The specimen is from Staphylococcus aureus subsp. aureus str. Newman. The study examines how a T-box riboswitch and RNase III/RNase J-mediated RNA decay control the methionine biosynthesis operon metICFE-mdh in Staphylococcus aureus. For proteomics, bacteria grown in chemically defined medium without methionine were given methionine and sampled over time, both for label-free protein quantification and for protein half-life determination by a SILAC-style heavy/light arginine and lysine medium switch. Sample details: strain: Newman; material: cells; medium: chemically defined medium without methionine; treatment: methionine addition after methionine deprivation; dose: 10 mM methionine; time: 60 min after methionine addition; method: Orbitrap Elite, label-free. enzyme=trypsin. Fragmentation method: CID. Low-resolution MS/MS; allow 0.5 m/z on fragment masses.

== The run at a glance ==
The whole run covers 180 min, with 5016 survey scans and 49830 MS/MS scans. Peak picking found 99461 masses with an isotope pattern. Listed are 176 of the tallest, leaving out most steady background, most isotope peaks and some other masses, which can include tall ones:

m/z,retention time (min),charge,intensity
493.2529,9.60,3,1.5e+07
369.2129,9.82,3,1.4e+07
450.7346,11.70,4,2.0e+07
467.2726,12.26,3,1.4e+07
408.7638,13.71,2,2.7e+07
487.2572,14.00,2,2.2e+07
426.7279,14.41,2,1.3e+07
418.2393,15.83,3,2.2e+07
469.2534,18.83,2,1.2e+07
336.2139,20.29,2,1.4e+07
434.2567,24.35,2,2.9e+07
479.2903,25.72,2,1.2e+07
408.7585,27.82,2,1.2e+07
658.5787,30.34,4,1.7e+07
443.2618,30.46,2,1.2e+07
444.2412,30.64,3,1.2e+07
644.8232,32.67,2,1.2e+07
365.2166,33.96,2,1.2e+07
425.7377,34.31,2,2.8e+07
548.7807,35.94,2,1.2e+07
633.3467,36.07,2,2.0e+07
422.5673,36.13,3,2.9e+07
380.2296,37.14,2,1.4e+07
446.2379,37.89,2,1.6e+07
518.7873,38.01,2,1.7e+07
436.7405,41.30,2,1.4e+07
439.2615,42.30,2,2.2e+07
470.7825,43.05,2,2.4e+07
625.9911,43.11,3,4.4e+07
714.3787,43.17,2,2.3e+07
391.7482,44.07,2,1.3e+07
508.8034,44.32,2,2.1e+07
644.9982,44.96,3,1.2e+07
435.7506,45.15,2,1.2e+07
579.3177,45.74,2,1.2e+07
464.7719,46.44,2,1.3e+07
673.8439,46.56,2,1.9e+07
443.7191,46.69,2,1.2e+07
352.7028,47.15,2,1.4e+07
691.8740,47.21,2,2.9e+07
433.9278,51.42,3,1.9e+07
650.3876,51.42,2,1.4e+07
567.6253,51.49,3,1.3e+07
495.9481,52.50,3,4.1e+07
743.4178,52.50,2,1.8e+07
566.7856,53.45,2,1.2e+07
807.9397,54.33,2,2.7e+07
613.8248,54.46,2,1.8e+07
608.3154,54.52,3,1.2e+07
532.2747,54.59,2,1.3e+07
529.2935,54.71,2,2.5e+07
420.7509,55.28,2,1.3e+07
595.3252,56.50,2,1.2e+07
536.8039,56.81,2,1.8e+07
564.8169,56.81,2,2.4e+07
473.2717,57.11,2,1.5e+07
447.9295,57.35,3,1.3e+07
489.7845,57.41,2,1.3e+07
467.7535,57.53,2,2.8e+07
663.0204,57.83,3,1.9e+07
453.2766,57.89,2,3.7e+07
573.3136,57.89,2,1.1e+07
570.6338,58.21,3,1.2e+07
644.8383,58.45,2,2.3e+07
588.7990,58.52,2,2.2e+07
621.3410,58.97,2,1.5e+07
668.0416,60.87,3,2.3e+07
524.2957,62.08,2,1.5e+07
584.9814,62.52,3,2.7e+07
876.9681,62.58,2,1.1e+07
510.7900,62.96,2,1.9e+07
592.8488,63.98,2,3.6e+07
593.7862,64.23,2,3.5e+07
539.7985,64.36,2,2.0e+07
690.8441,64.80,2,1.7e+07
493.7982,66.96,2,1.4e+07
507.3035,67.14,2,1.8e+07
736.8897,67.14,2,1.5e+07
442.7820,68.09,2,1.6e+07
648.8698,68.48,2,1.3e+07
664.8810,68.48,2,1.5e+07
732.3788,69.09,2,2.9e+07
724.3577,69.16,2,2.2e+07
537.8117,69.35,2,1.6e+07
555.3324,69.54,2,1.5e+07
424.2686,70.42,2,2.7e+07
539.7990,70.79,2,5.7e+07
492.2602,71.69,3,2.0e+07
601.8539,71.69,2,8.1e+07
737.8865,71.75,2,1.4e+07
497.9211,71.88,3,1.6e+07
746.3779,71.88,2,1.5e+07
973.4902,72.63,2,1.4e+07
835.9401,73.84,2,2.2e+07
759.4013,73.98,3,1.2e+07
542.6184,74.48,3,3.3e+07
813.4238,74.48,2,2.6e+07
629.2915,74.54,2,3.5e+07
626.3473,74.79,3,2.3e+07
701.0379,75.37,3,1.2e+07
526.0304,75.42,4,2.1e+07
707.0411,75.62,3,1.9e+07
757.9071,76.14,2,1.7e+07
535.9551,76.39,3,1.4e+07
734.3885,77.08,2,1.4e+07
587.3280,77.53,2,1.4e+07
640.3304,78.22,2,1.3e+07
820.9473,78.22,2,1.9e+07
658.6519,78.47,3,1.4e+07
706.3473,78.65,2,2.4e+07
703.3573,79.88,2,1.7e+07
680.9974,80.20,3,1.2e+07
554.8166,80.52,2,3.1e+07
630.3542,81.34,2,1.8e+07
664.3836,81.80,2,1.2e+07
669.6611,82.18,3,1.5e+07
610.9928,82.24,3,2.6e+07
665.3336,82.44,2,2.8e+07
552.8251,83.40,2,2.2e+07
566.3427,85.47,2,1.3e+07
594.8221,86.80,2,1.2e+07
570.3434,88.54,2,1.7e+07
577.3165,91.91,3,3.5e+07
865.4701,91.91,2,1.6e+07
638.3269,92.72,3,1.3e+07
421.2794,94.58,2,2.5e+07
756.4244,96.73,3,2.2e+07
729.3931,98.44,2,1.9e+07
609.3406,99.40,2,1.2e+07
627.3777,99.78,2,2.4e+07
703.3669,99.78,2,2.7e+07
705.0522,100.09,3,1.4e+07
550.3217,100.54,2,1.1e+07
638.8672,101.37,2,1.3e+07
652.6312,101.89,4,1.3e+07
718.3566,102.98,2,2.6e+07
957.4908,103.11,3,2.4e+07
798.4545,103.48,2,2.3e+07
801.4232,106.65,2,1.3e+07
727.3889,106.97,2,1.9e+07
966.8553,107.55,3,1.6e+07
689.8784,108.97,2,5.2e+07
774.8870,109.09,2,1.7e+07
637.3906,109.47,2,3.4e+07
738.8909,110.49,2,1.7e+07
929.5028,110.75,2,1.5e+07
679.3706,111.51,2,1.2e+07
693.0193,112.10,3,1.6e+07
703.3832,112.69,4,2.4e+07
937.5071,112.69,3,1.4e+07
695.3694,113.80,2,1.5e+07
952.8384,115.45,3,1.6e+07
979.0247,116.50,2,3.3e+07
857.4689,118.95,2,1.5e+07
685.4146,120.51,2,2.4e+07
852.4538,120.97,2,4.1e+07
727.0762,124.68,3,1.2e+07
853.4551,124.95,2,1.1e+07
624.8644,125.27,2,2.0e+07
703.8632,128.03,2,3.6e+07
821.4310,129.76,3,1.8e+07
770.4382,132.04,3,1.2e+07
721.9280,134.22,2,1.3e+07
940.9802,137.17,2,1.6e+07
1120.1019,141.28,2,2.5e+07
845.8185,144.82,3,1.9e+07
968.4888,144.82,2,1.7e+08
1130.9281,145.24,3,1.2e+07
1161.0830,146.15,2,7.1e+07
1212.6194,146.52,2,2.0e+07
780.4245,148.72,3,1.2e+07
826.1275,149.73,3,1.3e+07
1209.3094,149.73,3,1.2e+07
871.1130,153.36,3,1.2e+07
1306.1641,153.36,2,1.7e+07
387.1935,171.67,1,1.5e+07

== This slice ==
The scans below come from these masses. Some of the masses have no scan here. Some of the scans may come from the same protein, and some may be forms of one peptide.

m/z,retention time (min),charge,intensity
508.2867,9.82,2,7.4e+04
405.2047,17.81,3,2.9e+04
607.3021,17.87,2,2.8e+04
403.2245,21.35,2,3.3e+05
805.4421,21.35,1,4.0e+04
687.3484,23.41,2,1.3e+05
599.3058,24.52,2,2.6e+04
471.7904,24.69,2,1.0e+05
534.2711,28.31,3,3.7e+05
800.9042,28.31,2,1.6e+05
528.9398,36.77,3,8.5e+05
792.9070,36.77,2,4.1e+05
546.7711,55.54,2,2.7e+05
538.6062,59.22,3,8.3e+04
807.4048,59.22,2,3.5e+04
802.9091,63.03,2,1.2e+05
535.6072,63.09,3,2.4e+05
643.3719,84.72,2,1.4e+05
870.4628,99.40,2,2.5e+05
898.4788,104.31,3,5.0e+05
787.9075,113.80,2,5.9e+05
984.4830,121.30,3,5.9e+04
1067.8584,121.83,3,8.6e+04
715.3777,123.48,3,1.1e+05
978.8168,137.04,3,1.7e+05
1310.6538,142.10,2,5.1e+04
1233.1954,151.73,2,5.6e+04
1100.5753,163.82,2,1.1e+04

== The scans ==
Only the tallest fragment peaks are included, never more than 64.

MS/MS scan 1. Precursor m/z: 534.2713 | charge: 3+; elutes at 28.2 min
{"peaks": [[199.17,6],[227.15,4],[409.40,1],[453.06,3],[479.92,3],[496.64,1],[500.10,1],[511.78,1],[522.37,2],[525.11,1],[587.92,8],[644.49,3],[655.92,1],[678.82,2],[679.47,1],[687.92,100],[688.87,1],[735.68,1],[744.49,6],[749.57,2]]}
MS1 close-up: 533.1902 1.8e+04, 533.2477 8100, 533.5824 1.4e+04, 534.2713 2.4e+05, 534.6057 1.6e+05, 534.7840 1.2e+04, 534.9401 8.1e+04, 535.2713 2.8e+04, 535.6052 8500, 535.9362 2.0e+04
Peak identities:
479.92	y8++
587.92	y10++
644.49	y11++
687.92	y12++
227.15	b2+
678.82	y12-H2O++
199.17	a2+
Leading candidate: IISISETPNHNTM(ox)K (confidence 0.35)
Protein: Uncharacterized protein (NWMN_1341, A0A0H3KCR3), if the peptide is right

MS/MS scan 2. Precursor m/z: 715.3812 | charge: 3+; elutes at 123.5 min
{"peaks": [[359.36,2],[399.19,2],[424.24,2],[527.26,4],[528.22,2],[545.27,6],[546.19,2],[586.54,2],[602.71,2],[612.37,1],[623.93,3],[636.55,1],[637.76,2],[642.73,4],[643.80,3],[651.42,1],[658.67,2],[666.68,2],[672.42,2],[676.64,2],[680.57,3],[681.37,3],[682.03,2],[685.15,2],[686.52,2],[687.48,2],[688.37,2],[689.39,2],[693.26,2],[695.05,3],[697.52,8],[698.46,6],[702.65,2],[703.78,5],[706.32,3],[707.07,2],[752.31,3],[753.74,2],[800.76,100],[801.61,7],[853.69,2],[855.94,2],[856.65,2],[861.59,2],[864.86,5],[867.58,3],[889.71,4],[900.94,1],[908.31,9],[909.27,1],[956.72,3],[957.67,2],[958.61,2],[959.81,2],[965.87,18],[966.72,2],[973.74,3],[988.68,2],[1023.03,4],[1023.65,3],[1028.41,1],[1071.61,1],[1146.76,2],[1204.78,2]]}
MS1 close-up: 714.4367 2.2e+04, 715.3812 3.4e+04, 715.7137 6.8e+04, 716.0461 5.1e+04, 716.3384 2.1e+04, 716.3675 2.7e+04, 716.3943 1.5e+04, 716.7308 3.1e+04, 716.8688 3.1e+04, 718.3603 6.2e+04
Peak identities:
752.31	y13++
800.76	y14++
864.86	y15++
908.31	y16++
965.87	y17++
973.74	b9+
Leading candidate: VDDSQPAFINDILK(cam)VEGVK (confidence 0.20); else VDDSQPAFIND(cam)ILKVEGVK (confidence 0.10); else VDDSQPAFINDILKVE(cam)GVK (confidence 0.05)
Same sequence; the site is what is uncertain.
Protein: Uncharacterized protein (NWMN_1341, A0A0H3KCR3), if the peptide is right

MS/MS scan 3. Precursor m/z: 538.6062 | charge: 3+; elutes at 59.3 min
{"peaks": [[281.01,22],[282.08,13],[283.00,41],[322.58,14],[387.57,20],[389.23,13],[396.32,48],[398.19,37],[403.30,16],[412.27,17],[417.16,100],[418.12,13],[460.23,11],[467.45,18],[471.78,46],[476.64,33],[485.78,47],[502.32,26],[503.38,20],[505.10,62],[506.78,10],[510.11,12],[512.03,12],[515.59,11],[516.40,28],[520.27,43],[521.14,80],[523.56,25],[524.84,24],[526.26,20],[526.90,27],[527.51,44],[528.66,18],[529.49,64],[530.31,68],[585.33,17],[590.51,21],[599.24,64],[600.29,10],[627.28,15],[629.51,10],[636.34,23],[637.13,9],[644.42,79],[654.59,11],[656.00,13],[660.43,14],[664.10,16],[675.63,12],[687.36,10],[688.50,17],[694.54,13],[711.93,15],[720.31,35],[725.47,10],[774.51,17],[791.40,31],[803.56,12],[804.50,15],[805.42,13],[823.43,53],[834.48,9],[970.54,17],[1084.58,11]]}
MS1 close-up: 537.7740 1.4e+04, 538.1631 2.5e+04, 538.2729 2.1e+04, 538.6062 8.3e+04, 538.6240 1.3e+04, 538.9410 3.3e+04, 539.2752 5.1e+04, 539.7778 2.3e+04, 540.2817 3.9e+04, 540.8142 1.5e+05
Peak identities:
417.16	y3+
530.31	y4+
644.42	y5+
791.40	y6+
396.32	y6++
664.10	y10++
660.43	b6+
823.43	b7+
412.27	b7++
970.54	b8+
485.78	b8++
1084.58	b9+
599.24	b10++
627.28	y5-NH3+
403.30	b7-H2O++
720.31	b12++ or y11++
418.12	y3+ isotope
Leading candidate: SSLRDTYFNINQR (confidence 0.99)
Protein: ABC transporter ATP-binding protein (NWMN_1867, A0A0H3K9G3)

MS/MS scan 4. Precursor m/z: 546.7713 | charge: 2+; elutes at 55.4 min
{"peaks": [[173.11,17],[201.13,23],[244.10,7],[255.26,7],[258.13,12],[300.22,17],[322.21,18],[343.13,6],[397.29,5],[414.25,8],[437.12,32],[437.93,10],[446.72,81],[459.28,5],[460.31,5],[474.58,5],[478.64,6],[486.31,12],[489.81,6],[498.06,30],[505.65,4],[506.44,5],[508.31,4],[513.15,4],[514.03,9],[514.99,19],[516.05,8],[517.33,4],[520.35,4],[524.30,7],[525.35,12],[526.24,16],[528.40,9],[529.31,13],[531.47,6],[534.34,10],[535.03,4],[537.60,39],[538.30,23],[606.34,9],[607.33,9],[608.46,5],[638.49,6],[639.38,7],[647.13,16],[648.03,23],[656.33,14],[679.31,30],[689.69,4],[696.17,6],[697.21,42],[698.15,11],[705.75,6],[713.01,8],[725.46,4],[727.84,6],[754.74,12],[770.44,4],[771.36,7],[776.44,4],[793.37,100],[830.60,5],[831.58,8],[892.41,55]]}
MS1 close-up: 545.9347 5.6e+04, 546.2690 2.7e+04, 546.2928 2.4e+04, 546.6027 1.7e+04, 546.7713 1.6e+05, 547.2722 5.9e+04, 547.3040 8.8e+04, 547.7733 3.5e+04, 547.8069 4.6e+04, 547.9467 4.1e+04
Peak identities:
322.21	y2+
437.12	y3+
679.31	y5+
793.37	y6+
892.41	y7+
446.72	y7++
201.13	b2+
300.22	b3+
414.25	b4+
656.33	b6+
771.36	b7+
525.35	b5-H2O+
526.24	b5-NH3+
638.49	b6-H2O+
639.38	b6-NH3+
173.11	a2+
537.60	prec-H2O++
437.93	y3+ isotope
Leading candidate: SLVNELDM(ox)R (confidence 0.99)
Protein: ABC transporter ATP-binding protein (NWMN_1867, A0A0H3K9G3)

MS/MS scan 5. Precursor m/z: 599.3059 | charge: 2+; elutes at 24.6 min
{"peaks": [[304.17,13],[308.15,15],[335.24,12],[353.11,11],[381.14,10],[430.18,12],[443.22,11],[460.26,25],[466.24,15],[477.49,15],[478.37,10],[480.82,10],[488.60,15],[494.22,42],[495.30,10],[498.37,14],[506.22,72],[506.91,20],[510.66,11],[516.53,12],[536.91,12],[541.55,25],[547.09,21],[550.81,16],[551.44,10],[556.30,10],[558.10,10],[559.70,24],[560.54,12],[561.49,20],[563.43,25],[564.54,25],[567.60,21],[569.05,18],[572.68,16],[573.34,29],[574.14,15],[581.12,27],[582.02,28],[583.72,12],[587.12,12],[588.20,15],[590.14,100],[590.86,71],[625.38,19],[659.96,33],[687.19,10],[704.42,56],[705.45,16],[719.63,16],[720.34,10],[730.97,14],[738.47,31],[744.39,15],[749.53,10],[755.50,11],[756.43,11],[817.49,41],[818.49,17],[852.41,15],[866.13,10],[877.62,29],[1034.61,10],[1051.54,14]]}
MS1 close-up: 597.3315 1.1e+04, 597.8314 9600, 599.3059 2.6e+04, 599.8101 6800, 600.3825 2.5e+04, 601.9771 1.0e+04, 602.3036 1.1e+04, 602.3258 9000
Peak identities:
460.26	y4+
573.34	y5+
704.42	y6+
817.49	y7+
506.22	y9++
381.14	b4+
494.22	b5+
625.38	b6+
738.47	b7+
852.41	b8+
1051.54	b10+
443.22	y4-NH3+
556.30	y5-NH3+
720.34	b7-H2O+
590.14	prec-H2O++
495.30	b5+ isotope
574.14	y5+ isotope
705.45	y6+ isotope
818.49	y7+ isotope
Leading candidate: ADGHLMINAQK (confidence 0.99)
Protein: ABC transporter ATP-binding protein (NWMN_1867, A0A0H3K9G3)

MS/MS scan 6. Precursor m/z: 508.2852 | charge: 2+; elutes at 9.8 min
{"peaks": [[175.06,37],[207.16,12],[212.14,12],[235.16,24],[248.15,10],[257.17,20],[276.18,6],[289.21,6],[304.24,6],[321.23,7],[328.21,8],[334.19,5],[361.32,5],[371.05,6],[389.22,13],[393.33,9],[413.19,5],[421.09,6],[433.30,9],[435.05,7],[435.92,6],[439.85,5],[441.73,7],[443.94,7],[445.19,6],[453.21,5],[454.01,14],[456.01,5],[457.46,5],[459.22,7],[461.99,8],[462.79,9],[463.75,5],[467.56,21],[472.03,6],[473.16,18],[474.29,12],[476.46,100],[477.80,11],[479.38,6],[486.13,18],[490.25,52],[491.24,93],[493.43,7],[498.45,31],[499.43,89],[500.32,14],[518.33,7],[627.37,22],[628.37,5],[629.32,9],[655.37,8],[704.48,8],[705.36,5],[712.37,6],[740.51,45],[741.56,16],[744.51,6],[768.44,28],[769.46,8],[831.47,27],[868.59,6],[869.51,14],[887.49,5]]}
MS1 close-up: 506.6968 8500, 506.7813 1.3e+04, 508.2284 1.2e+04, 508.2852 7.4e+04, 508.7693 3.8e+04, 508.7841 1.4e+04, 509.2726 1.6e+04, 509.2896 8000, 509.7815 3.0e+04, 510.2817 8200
Peak identities:
498.45	y4+
627.37	y5+
740.51	y6+
868.59	y7+
276.18	b2+
389.22	b3+
518.33	b4+
655.37	b5+
328.21	b5++
768.44	b6+
869.51	b7+
248.15	y2+ or a2+
499.43	prec-H2O++
628.37	y5+ isotope
741.56	y6+ isotope
769.46	b6+ isotope
Leading candidate: M(ox)KLEHITK (confidence 0.99)
Protein: ABC transporter ATP-binding protein (NWMN_1867, A0A0H3K9G3)

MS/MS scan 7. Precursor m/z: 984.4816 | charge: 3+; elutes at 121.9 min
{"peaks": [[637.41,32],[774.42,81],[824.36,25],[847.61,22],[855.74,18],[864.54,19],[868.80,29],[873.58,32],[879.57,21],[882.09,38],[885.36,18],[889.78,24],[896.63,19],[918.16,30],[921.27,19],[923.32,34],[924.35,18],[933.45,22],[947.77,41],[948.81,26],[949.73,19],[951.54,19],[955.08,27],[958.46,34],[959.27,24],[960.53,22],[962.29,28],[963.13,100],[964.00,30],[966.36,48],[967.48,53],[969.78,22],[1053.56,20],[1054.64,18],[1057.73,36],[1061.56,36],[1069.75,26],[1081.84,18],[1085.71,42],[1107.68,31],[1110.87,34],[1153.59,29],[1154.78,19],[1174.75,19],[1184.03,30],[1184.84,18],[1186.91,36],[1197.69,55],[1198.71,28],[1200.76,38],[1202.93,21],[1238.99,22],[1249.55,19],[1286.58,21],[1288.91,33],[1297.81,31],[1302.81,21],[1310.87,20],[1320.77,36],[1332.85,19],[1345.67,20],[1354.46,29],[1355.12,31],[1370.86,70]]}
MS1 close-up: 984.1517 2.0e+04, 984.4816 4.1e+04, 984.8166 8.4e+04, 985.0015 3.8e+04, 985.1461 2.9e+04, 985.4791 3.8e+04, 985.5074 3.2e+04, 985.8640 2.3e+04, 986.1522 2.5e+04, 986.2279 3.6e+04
Peak identities:
1057.73	y9+
1286.58	y11+
879.57	y15++
923.32	y16++
1110.87	y19++
1184.03	y20++
889.78	b15++
947.77	b16++
1197.69	b20++
1297.81	b22++
1354.46	b23++
Leading candidate: SIFHVM(ox)DFISVDKENDANWETVLPK selected as M+1 (confidence 0.75)
Protein: Uncharacterized protein (NWMN_1341, A0A0H3KCR3), if the peptide is right

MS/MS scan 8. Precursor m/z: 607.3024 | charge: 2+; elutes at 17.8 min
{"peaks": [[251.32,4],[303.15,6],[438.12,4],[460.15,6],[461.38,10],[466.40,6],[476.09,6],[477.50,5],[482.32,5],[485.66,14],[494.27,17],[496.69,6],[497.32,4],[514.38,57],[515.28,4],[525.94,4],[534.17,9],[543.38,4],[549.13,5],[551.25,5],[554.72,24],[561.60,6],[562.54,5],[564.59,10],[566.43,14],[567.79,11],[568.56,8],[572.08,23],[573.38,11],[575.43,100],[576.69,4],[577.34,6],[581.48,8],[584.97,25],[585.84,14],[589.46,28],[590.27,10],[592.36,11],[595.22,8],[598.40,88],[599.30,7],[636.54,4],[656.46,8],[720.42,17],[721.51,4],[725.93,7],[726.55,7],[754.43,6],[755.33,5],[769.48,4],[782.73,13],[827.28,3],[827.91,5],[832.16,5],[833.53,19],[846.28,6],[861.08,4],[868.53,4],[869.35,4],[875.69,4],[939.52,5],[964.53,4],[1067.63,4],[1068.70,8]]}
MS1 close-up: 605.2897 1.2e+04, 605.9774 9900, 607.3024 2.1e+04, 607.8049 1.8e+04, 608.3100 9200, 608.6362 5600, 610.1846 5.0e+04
Relative to scan 5, the neutral mass is about 15.99 Da heavier. Shared peaks include scan 5's b5+, y4+ and y5+. Moved by the same mass: that scan's b7+ to 754.43, b8+ to 868.53, b10+ to 1067.63, y6+ to 720.42, y7+ to 833.53.
Peak identities:
460.15	y4+
573.38	y5+
720.42	y6+
833.53	y7+
485.66	y8++
514.38	y9++
572.08	y10++
494.27	b5+
754.43	b7+
868.53	b8+
939.52	b9+
1067.63	b10+
598.40	prec-H2O++
721.51	y6+ isotope
Leading candidate: ADGHLM(ox)INAQK (confidence 0.99)
Protein: ABC transporter ATP-binding protein (NWMN_1867, A0A0H3K9G3)

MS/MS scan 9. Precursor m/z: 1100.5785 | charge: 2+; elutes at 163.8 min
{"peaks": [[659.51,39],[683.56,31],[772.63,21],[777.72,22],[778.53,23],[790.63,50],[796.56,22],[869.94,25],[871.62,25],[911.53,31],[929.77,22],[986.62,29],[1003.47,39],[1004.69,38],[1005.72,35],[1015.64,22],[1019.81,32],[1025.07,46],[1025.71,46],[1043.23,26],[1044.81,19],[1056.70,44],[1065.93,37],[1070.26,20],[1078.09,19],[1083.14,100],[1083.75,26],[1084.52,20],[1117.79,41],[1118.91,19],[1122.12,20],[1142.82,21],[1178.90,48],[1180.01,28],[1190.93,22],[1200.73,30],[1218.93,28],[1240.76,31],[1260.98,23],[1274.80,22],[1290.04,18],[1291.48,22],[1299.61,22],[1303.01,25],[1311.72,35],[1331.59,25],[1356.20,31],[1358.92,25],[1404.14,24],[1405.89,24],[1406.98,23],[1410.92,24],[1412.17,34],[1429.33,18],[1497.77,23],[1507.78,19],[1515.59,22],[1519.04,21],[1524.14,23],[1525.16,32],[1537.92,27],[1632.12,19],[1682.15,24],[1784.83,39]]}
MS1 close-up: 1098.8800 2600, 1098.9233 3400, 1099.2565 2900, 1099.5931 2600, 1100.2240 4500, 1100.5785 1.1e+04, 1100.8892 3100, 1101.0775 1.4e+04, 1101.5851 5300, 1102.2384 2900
Peak identities:
790.63	y7+
1117.79	y10+
1218.93	y11+
1290.04	y12+
683.56	b6+
796.56	b7+
911.53	b8+
1083.75	b10+
1311.72	b12+
1410.92	b13+
1524.14	b14+
772.63	y7-H2O+
871.62	y8-H2O+
986.62	y9-H2O+
1200.73	y11-H2O+
778.53	b7-H2O+
1178.90	b11-H2O+
1118.91	y10+ isotope
1180.01	b11-H2O+ isotope
Leading candidate: (cam)-NLIVDALDATLDVLQTGDTR (confidence 0.40)
Protein: D-lactate dehydrogenase (NWMN_2459, A0A0H3KAJ0), if the peptide is right

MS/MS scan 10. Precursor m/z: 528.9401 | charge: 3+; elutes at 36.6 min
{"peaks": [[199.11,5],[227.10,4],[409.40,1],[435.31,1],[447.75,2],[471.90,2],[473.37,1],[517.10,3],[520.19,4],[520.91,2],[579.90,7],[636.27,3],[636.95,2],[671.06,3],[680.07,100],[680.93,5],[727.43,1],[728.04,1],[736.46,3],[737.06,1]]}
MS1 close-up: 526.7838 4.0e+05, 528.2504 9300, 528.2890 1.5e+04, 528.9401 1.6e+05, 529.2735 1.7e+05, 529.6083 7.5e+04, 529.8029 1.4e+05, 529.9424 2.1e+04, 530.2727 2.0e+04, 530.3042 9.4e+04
Peak identities:
471.90	y8++
579.90	y10++
636.27	y11++
680.07	y12++
736.46	y13++
227.10	b2+
671.06	y12-H2O++
199.11	a2+
Leading candidate: IISISETPNHNTMK (confidence 0.90)
Protein: Uncharacterized protein (NWMN_1341, A0A0H3KCR3)

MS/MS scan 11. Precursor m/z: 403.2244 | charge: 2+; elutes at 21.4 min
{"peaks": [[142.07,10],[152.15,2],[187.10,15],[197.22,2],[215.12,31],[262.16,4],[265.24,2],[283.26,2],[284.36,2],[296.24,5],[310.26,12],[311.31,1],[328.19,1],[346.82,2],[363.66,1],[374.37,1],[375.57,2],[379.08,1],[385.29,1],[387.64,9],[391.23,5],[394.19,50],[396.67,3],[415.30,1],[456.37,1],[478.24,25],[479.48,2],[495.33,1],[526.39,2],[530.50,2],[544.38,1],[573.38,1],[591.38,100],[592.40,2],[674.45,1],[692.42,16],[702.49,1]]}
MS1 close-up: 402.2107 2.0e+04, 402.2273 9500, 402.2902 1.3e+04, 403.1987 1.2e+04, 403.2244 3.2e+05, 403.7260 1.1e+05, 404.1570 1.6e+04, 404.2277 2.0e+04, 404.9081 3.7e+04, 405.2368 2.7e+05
Peak identities:
262.16	y2+
391.23	y3+
478.24	y4+
591.38	y5+
296.24	y5++
692.42	y6+
215.12	b2+
310.26	b3-H2O+
187.10	a2+
394.19	prec-H2O++
592.40	y5+ isotope
Leading candidate: ITLSESR (confidence 0.99)
Protein: Uncharacterized protein (NWMN_1341, A0A0H3KCR3)

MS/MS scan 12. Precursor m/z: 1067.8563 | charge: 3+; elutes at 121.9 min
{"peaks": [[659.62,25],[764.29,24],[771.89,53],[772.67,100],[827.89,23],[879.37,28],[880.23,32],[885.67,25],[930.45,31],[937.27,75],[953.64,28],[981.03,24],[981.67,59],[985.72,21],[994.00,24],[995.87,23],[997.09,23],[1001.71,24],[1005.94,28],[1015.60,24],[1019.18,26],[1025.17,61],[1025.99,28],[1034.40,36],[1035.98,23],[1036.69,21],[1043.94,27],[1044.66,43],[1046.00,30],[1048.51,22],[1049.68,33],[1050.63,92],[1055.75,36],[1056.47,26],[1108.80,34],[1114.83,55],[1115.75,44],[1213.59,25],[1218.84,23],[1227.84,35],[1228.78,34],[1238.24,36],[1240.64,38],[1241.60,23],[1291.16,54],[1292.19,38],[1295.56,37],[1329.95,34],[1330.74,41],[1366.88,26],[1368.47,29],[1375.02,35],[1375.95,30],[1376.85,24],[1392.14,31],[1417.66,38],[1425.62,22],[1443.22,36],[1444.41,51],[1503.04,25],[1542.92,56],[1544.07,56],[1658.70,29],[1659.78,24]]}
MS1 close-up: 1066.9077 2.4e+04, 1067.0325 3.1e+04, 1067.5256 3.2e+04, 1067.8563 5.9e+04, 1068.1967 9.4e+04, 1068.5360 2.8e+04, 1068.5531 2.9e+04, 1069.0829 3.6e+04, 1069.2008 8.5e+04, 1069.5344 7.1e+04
Peak identities:
659.62	y6+
772.67	y7+
885.67	y8+
1114.83	y10+
1227.84	y11+
1375.02	y12+
1542.92	y14+
880.23	y16++
1108.80	y20++
1240.64	y22++
1291.16	y23++
1392.14	y25++
1443.22	y26++
1025.17	y28+++
1213.59	b11+
1425.62	b13-H2O+
827.89	y22+++ or y15-H2O++
1044.66	y19++ or b19++
1115.75	y10+ isotope
1228.78	y11+ isotope
1375.95	y12+ isotope
1544.07	y14+ isotope
Leading candidate: EGMTSDTYTKVDDSQ(deam)PAFINDILKVEGVK (confidence 0.60); else EGMTSDTYTKVDDSQPAFIN(deam)DILKVEGVK (confidence 0.15)
Same sequence; the site is what is uncertain.
Protein: Uncharacterized protein (NWMN_1341, A0A0H3KCR3), if the peptide is right

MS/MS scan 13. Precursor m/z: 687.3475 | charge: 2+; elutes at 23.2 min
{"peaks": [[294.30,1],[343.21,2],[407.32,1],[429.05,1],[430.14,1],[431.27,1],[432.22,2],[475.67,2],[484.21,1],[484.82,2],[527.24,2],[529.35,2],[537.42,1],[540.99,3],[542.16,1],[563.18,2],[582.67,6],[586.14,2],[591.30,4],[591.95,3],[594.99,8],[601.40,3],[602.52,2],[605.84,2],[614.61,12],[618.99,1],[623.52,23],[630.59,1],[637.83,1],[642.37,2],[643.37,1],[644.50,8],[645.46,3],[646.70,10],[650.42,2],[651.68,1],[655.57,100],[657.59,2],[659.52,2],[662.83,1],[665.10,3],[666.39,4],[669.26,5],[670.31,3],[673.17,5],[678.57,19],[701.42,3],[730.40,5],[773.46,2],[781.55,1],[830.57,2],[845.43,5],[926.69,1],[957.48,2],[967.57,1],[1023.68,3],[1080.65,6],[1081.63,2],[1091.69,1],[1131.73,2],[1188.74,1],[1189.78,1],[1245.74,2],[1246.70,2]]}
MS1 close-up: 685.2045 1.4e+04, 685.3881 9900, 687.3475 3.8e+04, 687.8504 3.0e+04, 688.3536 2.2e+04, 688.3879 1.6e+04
Peak identities: nothing assigned
Leading candidate: none found

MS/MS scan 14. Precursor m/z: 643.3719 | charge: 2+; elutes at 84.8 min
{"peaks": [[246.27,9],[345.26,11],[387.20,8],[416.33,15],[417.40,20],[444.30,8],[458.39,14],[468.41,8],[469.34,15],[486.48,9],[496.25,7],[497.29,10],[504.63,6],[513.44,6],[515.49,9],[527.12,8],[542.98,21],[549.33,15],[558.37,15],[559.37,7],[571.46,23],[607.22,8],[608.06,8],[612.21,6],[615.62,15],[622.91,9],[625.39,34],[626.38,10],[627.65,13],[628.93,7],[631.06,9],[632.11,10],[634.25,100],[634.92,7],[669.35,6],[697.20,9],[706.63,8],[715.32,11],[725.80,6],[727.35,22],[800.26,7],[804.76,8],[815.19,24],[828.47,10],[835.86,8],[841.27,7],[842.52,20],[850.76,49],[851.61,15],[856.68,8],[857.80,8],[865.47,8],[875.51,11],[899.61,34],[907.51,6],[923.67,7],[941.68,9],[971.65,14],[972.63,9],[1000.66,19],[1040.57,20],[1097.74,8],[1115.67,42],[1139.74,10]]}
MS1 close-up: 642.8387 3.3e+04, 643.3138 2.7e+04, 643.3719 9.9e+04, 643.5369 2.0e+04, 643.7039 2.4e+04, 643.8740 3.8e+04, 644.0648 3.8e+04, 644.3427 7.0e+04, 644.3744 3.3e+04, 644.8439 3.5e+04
Peak identities:
246.27	y2+
345.26	y3+
458.39	y4+
571.46	y5+
842.52	y8+
899.61	y9+
1000.66	y10+
1115.67	y11+
558.37	y11++
608.06	y12++
387.20	b4+
444.30	b5+
715.32	b8+
828.47	b9+
1040.57	b11+
1139.74	b12+
416.33	a5+
634.25	prec-H2O++
Leading candidate: AVDTGDGVLLVVK (confidence 0.99)
Protein: Uncharacterized protein (NWMN_0619, A0A0H3K6L6)

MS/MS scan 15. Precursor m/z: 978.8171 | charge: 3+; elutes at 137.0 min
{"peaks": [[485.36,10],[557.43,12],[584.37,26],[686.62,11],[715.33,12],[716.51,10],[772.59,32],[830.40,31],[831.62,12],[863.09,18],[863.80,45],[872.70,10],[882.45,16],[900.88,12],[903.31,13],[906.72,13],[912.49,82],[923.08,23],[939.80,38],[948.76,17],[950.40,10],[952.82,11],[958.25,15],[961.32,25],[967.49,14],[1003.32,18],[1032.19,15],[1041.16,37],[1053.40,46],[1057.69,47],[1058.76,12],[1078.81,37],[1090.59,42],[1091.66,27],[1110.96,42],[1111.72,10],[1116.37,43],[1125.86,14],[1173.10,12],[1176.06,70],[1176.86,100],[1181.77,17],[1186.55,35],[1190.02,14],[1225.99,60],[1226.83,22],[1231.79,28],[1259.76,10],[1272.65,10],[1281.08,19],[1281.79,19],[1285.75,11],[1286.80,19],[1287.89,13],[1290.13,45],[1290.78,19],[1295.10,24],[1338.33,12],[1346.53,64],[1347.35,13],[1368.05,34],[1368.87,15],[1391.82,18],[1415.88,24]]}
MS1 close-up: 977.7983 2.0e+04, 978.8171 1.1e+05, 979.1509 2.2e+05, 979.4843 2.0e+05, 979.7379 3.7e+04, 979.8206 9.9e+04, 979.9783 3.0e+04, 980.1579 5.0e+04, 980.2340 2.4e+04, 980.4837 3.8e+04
Peak identities:
557.43	y5+
1057.69	y9+
1286.80	y11+
772.59	y13++
923.08	y16++
1053.40	y18++
1110.96	y19++
1176.06	y20++
1225.99	y21++
1368.05	y23++
912.49	y23+++
485.36	b4+
584.37	b5+
715.33	b6+
830.40	b7+
1090.59	b9+
1391.82	b12+
939.80	b16++
1032.19	b18++
1346.53	b23++
1058.76	y9+ isotope
1091.66	b9+ isotope
1287.89	y11+ isotope
Leading candidate: SIFHVMDFISVDKENDANWETVLPK (confidence 0.99)
Protein: Uncharacterized protein (NWMN_1341, A0A0H3KCR3)

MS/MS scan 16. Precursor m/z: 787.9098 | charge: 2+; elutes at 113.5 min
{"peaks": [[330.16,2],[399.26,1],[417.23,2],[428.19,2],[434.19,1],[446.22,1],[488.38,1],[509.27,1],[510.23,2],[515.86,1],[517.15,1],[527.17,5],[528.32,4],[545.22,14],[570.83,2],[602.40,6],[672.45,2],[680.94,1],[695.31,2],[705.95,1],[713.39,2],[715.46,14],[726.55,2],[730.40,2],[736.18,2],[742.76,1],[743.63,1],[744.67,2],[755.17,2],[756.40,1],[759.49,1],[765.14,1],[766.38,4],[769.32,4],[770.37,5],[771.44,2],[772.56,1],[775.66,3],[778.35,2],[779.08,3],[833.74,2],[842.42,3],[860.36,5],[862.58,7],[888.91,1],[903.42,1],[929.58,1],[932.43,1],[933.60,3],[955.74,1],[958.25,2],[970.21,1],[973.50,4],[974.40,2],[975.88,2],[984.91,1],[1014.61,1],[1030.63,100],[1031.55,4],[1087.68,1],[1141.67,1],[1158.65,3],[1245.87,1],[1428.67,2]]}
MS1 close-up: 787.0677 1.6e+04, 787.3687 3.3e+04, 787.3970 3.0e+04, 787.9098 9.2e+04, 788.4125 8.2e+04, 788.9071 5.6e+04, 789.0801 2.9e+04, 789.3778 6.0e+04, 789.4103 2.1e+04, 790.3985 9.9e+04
Peak identities:
602.40	y5+
715.46	y6+
862.58	y7+
933.60	y8+
1030.63	y9+
1158.65	y10+
417.23	b4+
545.22	b5+
713.39	b7+
860.36	b8+
973.50	b9+
527.17	b5-H2O+
842.42	b8-H2O+
779.08	prec-H2O++
974.40	b9+ isotope
1031.55	y9+ isotope
Leading candidate: VDDSQPAFINDILK (confidence 0.99)
Protein: Uncharacterized protein (NWMN_1341, A0A0H3KCR3)

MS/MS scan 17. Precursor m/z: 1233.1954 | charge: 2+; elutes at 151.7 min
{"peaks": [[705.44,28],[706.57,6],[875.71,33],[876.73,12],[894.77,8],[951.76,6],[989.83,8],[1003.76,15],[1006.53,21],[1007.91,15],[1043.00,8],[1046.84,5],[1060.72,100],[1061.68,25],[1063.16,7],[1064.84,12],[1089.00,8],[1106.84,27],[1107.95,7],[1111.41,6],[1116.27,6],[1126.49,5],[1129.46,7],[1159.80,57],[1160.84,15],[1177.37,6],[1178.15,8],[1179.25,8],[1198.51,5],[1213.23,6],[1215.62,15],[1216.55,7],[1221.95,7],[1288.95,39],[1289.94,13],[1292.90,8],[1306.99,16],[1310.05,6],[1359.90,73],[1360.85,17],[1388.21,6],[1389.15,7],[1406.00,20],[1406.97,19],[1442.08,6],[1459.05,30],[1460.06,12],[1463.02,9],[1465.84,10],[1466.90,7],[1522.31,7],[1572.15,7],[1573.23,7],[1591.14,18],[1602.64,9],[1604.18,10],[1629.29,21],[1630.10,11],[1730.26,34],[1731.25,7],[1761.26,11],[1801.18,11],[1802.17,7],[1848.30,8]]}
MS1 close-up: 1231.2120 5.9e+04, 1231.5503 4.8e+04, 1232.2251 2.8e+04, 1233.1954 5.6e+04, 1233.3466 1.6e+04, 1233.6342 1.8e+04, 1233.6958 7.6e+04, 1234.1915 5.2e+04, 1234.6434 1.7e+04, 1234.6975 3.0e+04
Peak identities:
705.44	y6+
875.71	y8+
1003.76	y9+
1060.72	y10+
1159.80	y11+
1288.95	y12+
1359.90	y13+
1459.05	y14+
1572.15	y15+
1629.29	y16+
1730.26	y17+
1801.18	y18+
1006.53	y20++
894.77	b9+
1007.91	b10+
1106.84	b11+
1306.99	b13+
1406.00	b14+
1463.02	b15+
1591.14	b16+
1761.26	b18+
1848.30	b19+
1442.08	y14-NH3+
1111.41	y22-H2O++
989.83	b10-H2O+
1089.00	b11-H2O+
706.57	y6+ isotope
1061.68	y10+ isotope
1107.95	b11+ isotope
1160.84	y11+ isotope
1289.94	y12+ isotope
1360.85	y13+ isotope
1406.97	b14+ isotope
1460.06	y14+ isotope
1731.25	y17+ isotope
1802.17	y18+ isotope
Leading candidate: ILDLPLATGLVAEVGQGLSC(cam)IAVR (confidence 0.99)
Protein: Peptidase M20/M25/M40 family protein (NWMN_2230, A0A0H3KA43)

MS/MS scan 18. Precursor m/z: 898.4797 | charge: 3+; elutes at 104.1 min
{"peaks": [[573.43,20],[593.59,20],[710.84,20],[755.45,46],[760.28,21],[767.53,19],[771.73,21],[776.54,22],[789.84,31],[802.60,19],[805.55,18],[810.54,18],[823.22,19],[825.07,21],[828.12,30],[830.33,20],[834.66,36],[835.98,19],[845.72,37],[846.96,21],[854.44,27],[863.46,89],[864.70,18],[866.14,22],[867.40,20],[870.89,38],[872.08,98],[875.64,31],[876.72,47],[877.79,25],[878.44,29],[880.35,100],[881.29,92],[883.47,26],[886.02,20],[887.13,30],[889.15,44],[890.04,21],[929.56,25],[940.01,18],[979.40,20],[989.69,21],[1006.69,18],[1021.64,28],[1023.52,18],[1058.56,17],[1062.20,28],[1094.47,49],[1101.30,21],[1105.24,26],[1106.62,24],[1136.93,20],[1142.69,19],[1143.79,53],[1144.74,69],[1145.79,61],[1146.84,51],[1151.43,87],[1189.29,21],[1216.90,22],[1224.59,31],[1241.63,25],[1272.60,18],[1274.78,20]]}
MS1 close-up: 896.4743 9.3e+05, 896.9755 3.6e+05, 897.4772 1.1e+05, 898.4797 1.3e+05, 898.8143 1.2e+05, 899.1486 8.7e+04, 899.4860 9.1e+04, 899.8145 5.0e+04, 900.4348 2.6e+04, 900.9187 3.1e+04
Peak identities: nothing assigned
Leading candidate: no reliable match

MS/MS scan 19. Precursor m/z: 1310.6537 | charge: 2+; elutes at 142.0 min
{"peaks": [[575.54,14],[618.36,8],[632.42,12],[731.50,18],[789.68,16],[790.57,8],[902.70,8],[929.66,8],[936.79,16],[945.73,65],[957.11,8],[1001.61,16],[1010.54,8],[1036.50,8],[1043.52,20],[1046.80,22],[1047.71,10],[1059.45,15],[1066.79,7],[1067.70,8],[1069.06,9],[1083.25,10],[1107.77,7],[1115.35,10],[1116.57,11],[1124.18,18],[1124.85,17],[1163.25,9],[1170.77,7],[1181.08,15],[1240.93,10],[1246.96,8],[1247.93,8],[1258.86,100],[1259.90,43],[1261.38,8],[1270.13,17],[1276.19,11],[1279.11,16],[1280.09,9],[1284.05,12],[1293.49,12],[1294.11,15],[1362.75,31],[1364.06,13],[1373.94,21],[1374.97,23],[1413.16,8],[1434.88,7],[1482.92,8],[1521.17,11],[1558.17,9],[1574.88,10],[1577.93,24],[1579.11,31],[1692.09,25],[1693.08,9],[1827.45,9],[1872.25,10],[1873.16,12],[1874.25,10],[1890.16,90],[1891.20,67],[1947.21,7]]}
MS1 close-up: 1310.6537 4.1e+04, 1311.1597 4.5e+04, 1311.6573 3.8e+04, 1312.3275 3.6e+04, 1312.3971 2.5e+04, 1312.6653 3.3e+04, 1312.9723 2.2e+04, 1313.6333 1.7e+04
Peak identities:
575.54	y5+
789.68	y7+
902.70	y8+
1046.80	y10+
1258.86	y12+
1373.94	y13+
1577.93	y15+
1692.09	y16+
1890.16	y18+
945.73	y18++
1067.70	y20++
1124.18	y21++
731.50	b6+
929.66	b8+
1362.75	b12+
1574.88	b14+
1947.21	b18+
1240.93	y12-H2O+
936.79	y18-H2O++
1115.35	y21-H2O++
790.57	y7+ isotope
1047.71	y10+ isotope
1259.90	y12+ isotope
1693.08	y16+ isotope
1891.20	y18+ isotope
Leading candidate: FLILDEPTNGM(ox)DPDGSIDVLTTIK (confidence 0.99)
Protein: ABC transporter ATP-binding protein (NWMN_1867, A0A0H3K9G3)

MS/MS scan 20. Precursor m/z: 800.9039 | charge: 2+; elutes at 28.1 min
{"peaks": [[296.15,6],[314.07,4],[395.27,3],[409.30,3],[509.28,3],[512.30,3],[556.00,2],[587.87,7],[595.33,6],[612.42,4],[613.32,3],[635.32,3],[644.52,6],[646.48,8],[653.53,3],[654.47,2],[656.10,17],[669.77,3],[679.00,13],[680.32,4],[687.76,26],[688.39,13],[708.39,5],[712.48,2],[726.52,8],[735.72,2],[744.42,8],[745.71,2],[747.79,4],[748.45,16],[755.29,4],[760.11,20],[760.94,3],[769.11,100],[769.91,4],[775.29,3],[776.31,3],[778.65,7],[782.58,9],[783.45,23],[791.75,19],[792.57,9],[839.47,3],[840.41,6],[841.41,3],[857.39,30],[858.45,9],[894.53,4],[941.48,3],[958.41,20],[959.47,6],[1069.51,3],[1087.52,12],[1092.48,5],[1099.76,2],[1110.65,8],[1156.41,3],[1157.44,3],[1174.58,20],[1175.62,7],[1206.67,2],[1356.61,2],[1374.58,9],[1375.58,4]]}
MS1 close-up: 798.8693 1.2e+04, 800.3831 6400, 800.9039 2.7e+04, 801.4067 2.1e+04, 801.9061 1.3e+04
Peak identities:
395.27	y3+
509.28	y4+
857.39	y7+
958.41	y8+
1087.52	y9+
1174.58	y10+
587.87	y10++
1374.58	y12+
687.76	y12++
314.07	b3+
744.42	b7+
1092.48	b10+
1206.67	b11+
839.47	y7-H2O+
840.41	y7-NH3+
941.48	y8-NH3+
1069.51	y9-H2O+
1156.41	y10-H2O+
1157.44	y10-NH3+
1356.61	y12-H2O+
679.00	y12-H2O++
296.15	b3-H2O+
409.30	b4-H2O+
726.52	b7-H2O+
791.75	prec-H2O++
858.45	y7+ isotope
959.47	y8+ isotope
1175.62	y10+ isotope
1375.58	y12+ isotope
Leading candidate: IISISETPNHNTM(ox)K (confidence 0.99)
Protein: Uncharacterized protein (NWMN_1341, A0A0H3KCR3)

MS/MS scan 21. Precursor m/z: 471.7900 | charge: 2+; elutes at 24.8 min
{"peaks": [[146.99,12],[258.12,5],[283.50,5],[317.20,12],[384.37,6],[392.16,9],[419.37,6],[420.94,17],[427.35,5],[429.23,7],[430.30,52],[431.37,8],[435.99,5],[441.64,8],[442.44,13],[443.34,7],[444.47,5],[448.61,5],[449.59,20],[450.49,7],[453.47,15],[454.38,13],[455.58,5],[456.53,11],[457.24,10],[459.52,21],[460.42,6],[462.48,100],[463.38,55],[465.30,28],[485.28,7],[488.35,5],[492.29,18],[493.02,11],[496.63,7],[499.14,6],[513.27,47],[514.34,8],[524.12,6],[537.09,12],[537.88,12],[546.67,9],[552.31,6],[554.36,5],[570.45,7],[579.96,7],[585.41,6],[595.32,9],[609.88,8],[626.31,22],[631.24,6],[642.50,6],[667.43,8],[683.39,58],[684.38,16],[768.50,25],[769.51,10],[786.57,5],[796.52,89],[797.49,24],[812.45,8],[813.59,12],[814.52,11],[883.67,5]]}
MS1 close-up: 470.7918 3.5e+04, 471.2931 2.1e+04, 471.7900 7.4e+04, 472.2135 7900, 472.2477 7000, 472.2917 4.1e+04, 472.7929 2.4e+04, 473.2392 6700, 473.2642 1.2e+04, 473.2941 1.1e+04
Peak identities:
146.99	y1+
317.20	y3+
430.30	y4+
786.57	y7+
384.37	b3+
513.27	b4+
626.31	b5+
683.39	b6+
796.52	b7+
485.28	a4+
768.50	y7-H2O+ or a7+
462.48	prec-H2O++
431.37	y4+ isotope
514.34	b4+ isotope
684.38	b6+ isotope
797.49	b7+ isotope
Leading candidate: RLNELGIK (confidence 0.98)
Protein: D-lactate dehydrogenase (NWMN_2459, A0A0H3KAJ0)

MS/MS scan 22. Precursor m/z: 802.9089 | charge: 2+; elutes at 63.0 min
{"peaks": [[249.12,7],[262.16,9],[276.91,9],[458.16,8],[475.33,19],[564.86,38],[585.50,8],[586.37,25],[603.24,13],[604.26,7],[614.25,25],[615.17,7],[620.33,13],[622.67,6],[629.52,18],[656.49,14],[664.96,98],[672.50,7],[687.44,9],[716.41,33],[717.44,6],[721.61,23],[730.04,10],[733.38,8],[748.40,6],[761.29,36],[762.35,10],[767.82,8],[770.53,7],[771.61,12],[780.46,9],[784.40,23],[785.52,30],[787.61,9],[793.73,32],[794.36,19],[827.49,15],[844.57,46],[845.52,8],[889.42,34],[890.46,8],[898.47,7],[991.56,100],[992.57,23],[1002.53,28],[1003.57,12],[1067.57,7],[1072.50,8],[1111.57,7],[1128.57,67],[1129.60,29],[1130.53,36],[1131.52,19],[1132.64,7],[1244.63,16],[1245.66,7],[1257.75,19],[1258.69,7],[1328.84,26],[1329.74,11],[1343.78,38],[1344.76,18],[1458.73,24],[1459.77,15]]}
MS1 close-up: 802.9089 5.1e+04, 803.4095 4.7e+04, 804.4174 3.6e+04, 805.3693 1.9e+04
Peak identities:
262.16	y2+
475.33	y4+
603.24	y5+
716.41	y6+
844.57	y7+
991.56	y8+
1128.57	y9+
564.86	y9++
1257.75	y10+
629.52	y10++
1328.84	y11+
664.96	y11++
721.61	y12++
614.25	b5+
761.29	b6+
889.42	b7+
1002.53	b8+
1130.53	b9+
1244.63	b10+
1343.78	b11+
672.50	b11++
1458.73	b12+
730.04	b12++
458.16	y4-NH3+
585.50	y5-H2O+
827.49	y7-NH3+
1111.57	y9-NH3+
249.12	a2+
733.38	a6+
586.37	a5+ or y5-NH3+
793.73	prec-H2O++
615.17	b5+ isotope
717.44	y6+ isotope
762.35	b6+ isotope
845.52	y7+ isotope
890.46	b7+ isotope
992.57	y8+ isotope
1003.57	b8+ isotope
1129.60	y9+ isotope
1131.52	b9+ isotope
1245.66	b10+ isotope
1258.69	y10+ isotope
1329.74	y11+ isotope
1344.76	b11+ isotope
1459.77	b12+ isotope
Leading candidate: YLAEHFQLQNVDK (confidence 0.99)
Protein: ABC transporter ATP-binding protein (NWMN_1867, A0A0H3K9G3)

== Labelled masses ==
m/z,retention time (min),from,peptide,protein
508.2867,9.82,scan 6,M(ox)KLEHITK,ABC transporter ATP-binding protein (A0A0H3K9G3)
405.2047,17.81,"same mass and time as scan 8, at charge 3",ADGHLM(ox)INAQK,ABC transporter ATP-binding protein (A0A0H3K9G3)
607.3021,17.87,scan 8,ADGHLM(ox)INAQK,ABC transporter ATP-binding protein (A0A0H3K9G3)
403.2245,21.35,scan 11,ITLSESR,Uncharacterized protein (A0A0H3KCR3)
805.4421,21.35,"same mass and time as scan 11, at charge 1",ITLSESR,Uncharacterized protein (A0A0H3KCR3)
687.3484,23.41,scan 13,unknown,-
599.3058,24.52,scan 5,ADGHLMINAQK,ABC transporter ATP-binding protein (A0A0H3K9G3)
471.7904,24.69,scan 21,RLNELGIK,D-lactate dehydrogenase (A0A0H3KAJ0)
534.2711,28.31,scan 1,IISISETPNHNTM(ox)K (only a guess),"Uncharacterized protein (A0A0H3KCR3), if the peptide is right"
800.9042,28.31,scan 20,IISISETPNHNTM(ox)K,Uncharacterized protein (A0A0H3KCR3)
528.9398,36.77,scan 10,IISISETPNHNTMK,Uncharacterized protein (A0A0H3KCR3)
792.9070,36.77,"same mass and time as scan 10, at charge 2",IISISETPNHNTMK,Uncharacterized protein (A0A0H3KCR3)
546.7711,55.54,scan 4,SLVNELDM(ox)R,ABC transporter ATP-binding protein (A0A0H3K9G3)
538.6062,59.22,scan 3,SSLRDTYFNINQR,ABC transporter ATP-binding protein (A0A0H3K9G3)
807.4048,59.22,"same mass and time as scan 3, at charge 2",SSLRDTYFNINQR,ABC transporter ATP-binding protein (A0A0H3K9G3)
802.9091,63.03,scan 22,YLAEHFQLQNVDK,ABC transporter ATP-binding protein (A0A0H3K9G3)
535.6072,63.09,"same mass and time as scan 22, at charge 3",YLAEHFQLQNVDK,ABC transporter ATP-binding protein (A0A0H3K9G3)
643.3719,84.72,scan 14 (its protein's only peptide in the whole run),AVDTGDGVLLVVK,Uncharacterized protein (A0A0H3K6L6) (rests on one peptide)
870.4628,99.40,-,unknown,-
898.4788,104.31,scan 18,unknown,-
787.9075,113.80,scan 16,VDDSQPAFINDILK,Uncharacterized protein (A0A0H3KCR3)
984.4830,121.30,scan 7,SIFHVM(ox)DFISVDKENDANWETVLPK selected as M+1 (uncertain),"Uncharacterized protein (A0A0H3KCR3), if the peptide is right"
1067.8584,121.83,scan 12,EGMTSDTYTKVDDSQ(deam)PAFINDILKVEGVK (uncertain),"Uncharacterized protein (A0A0H3KCR3), if the peptide is right"
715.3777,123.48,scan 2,VDDSQPAFINDILK(cam)VEGVK (only a guess),"Uncharacterized protein (A0A0H3KCR3), if the peptide is right"
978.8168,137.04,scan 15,SIFHVMDFISVDKENDANWETVLPK,Uncharacterized protein (A0A0H3KCR3)
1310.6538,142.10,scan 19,FLILDEPTNGM(ox)DPDGSIDVLTTIK,ABC transporter ATP-binding protein (A0A0H3K9G3)
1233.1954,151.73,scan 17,ILDLPLATGLVAEVGQGLSC(cam)IAVR,Peptidase M20/M25/M40 family protein (A0A0H3KA43)
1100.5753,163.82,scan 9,(cam)-NLIVDALDATLDVLQTGDTR (only a guess),"D-lactate dehydrogenase (A0A0H3KAJ0), if the peptide is right"

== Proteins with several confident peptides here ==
- Scans 3, 4, 5, 6, 8, 19 and 22: 6 peptides of ABC transporter ATP-binding protein (NWMN_1867, A0A0H3K9G3). These scans cover residues 1-8, 140-172, 228-251 and 275-287 of its 290 residues.
- Scans 10, 11, 15, 16 and 20: 4 peptides of Uncharacterized protein (NWMN_1341, A0A0H3KCR3). These scans cover residues 3-23, 34-47 and 53-77 of its 83 residues. Scans 1, 2, 7 and 12 may belong here too.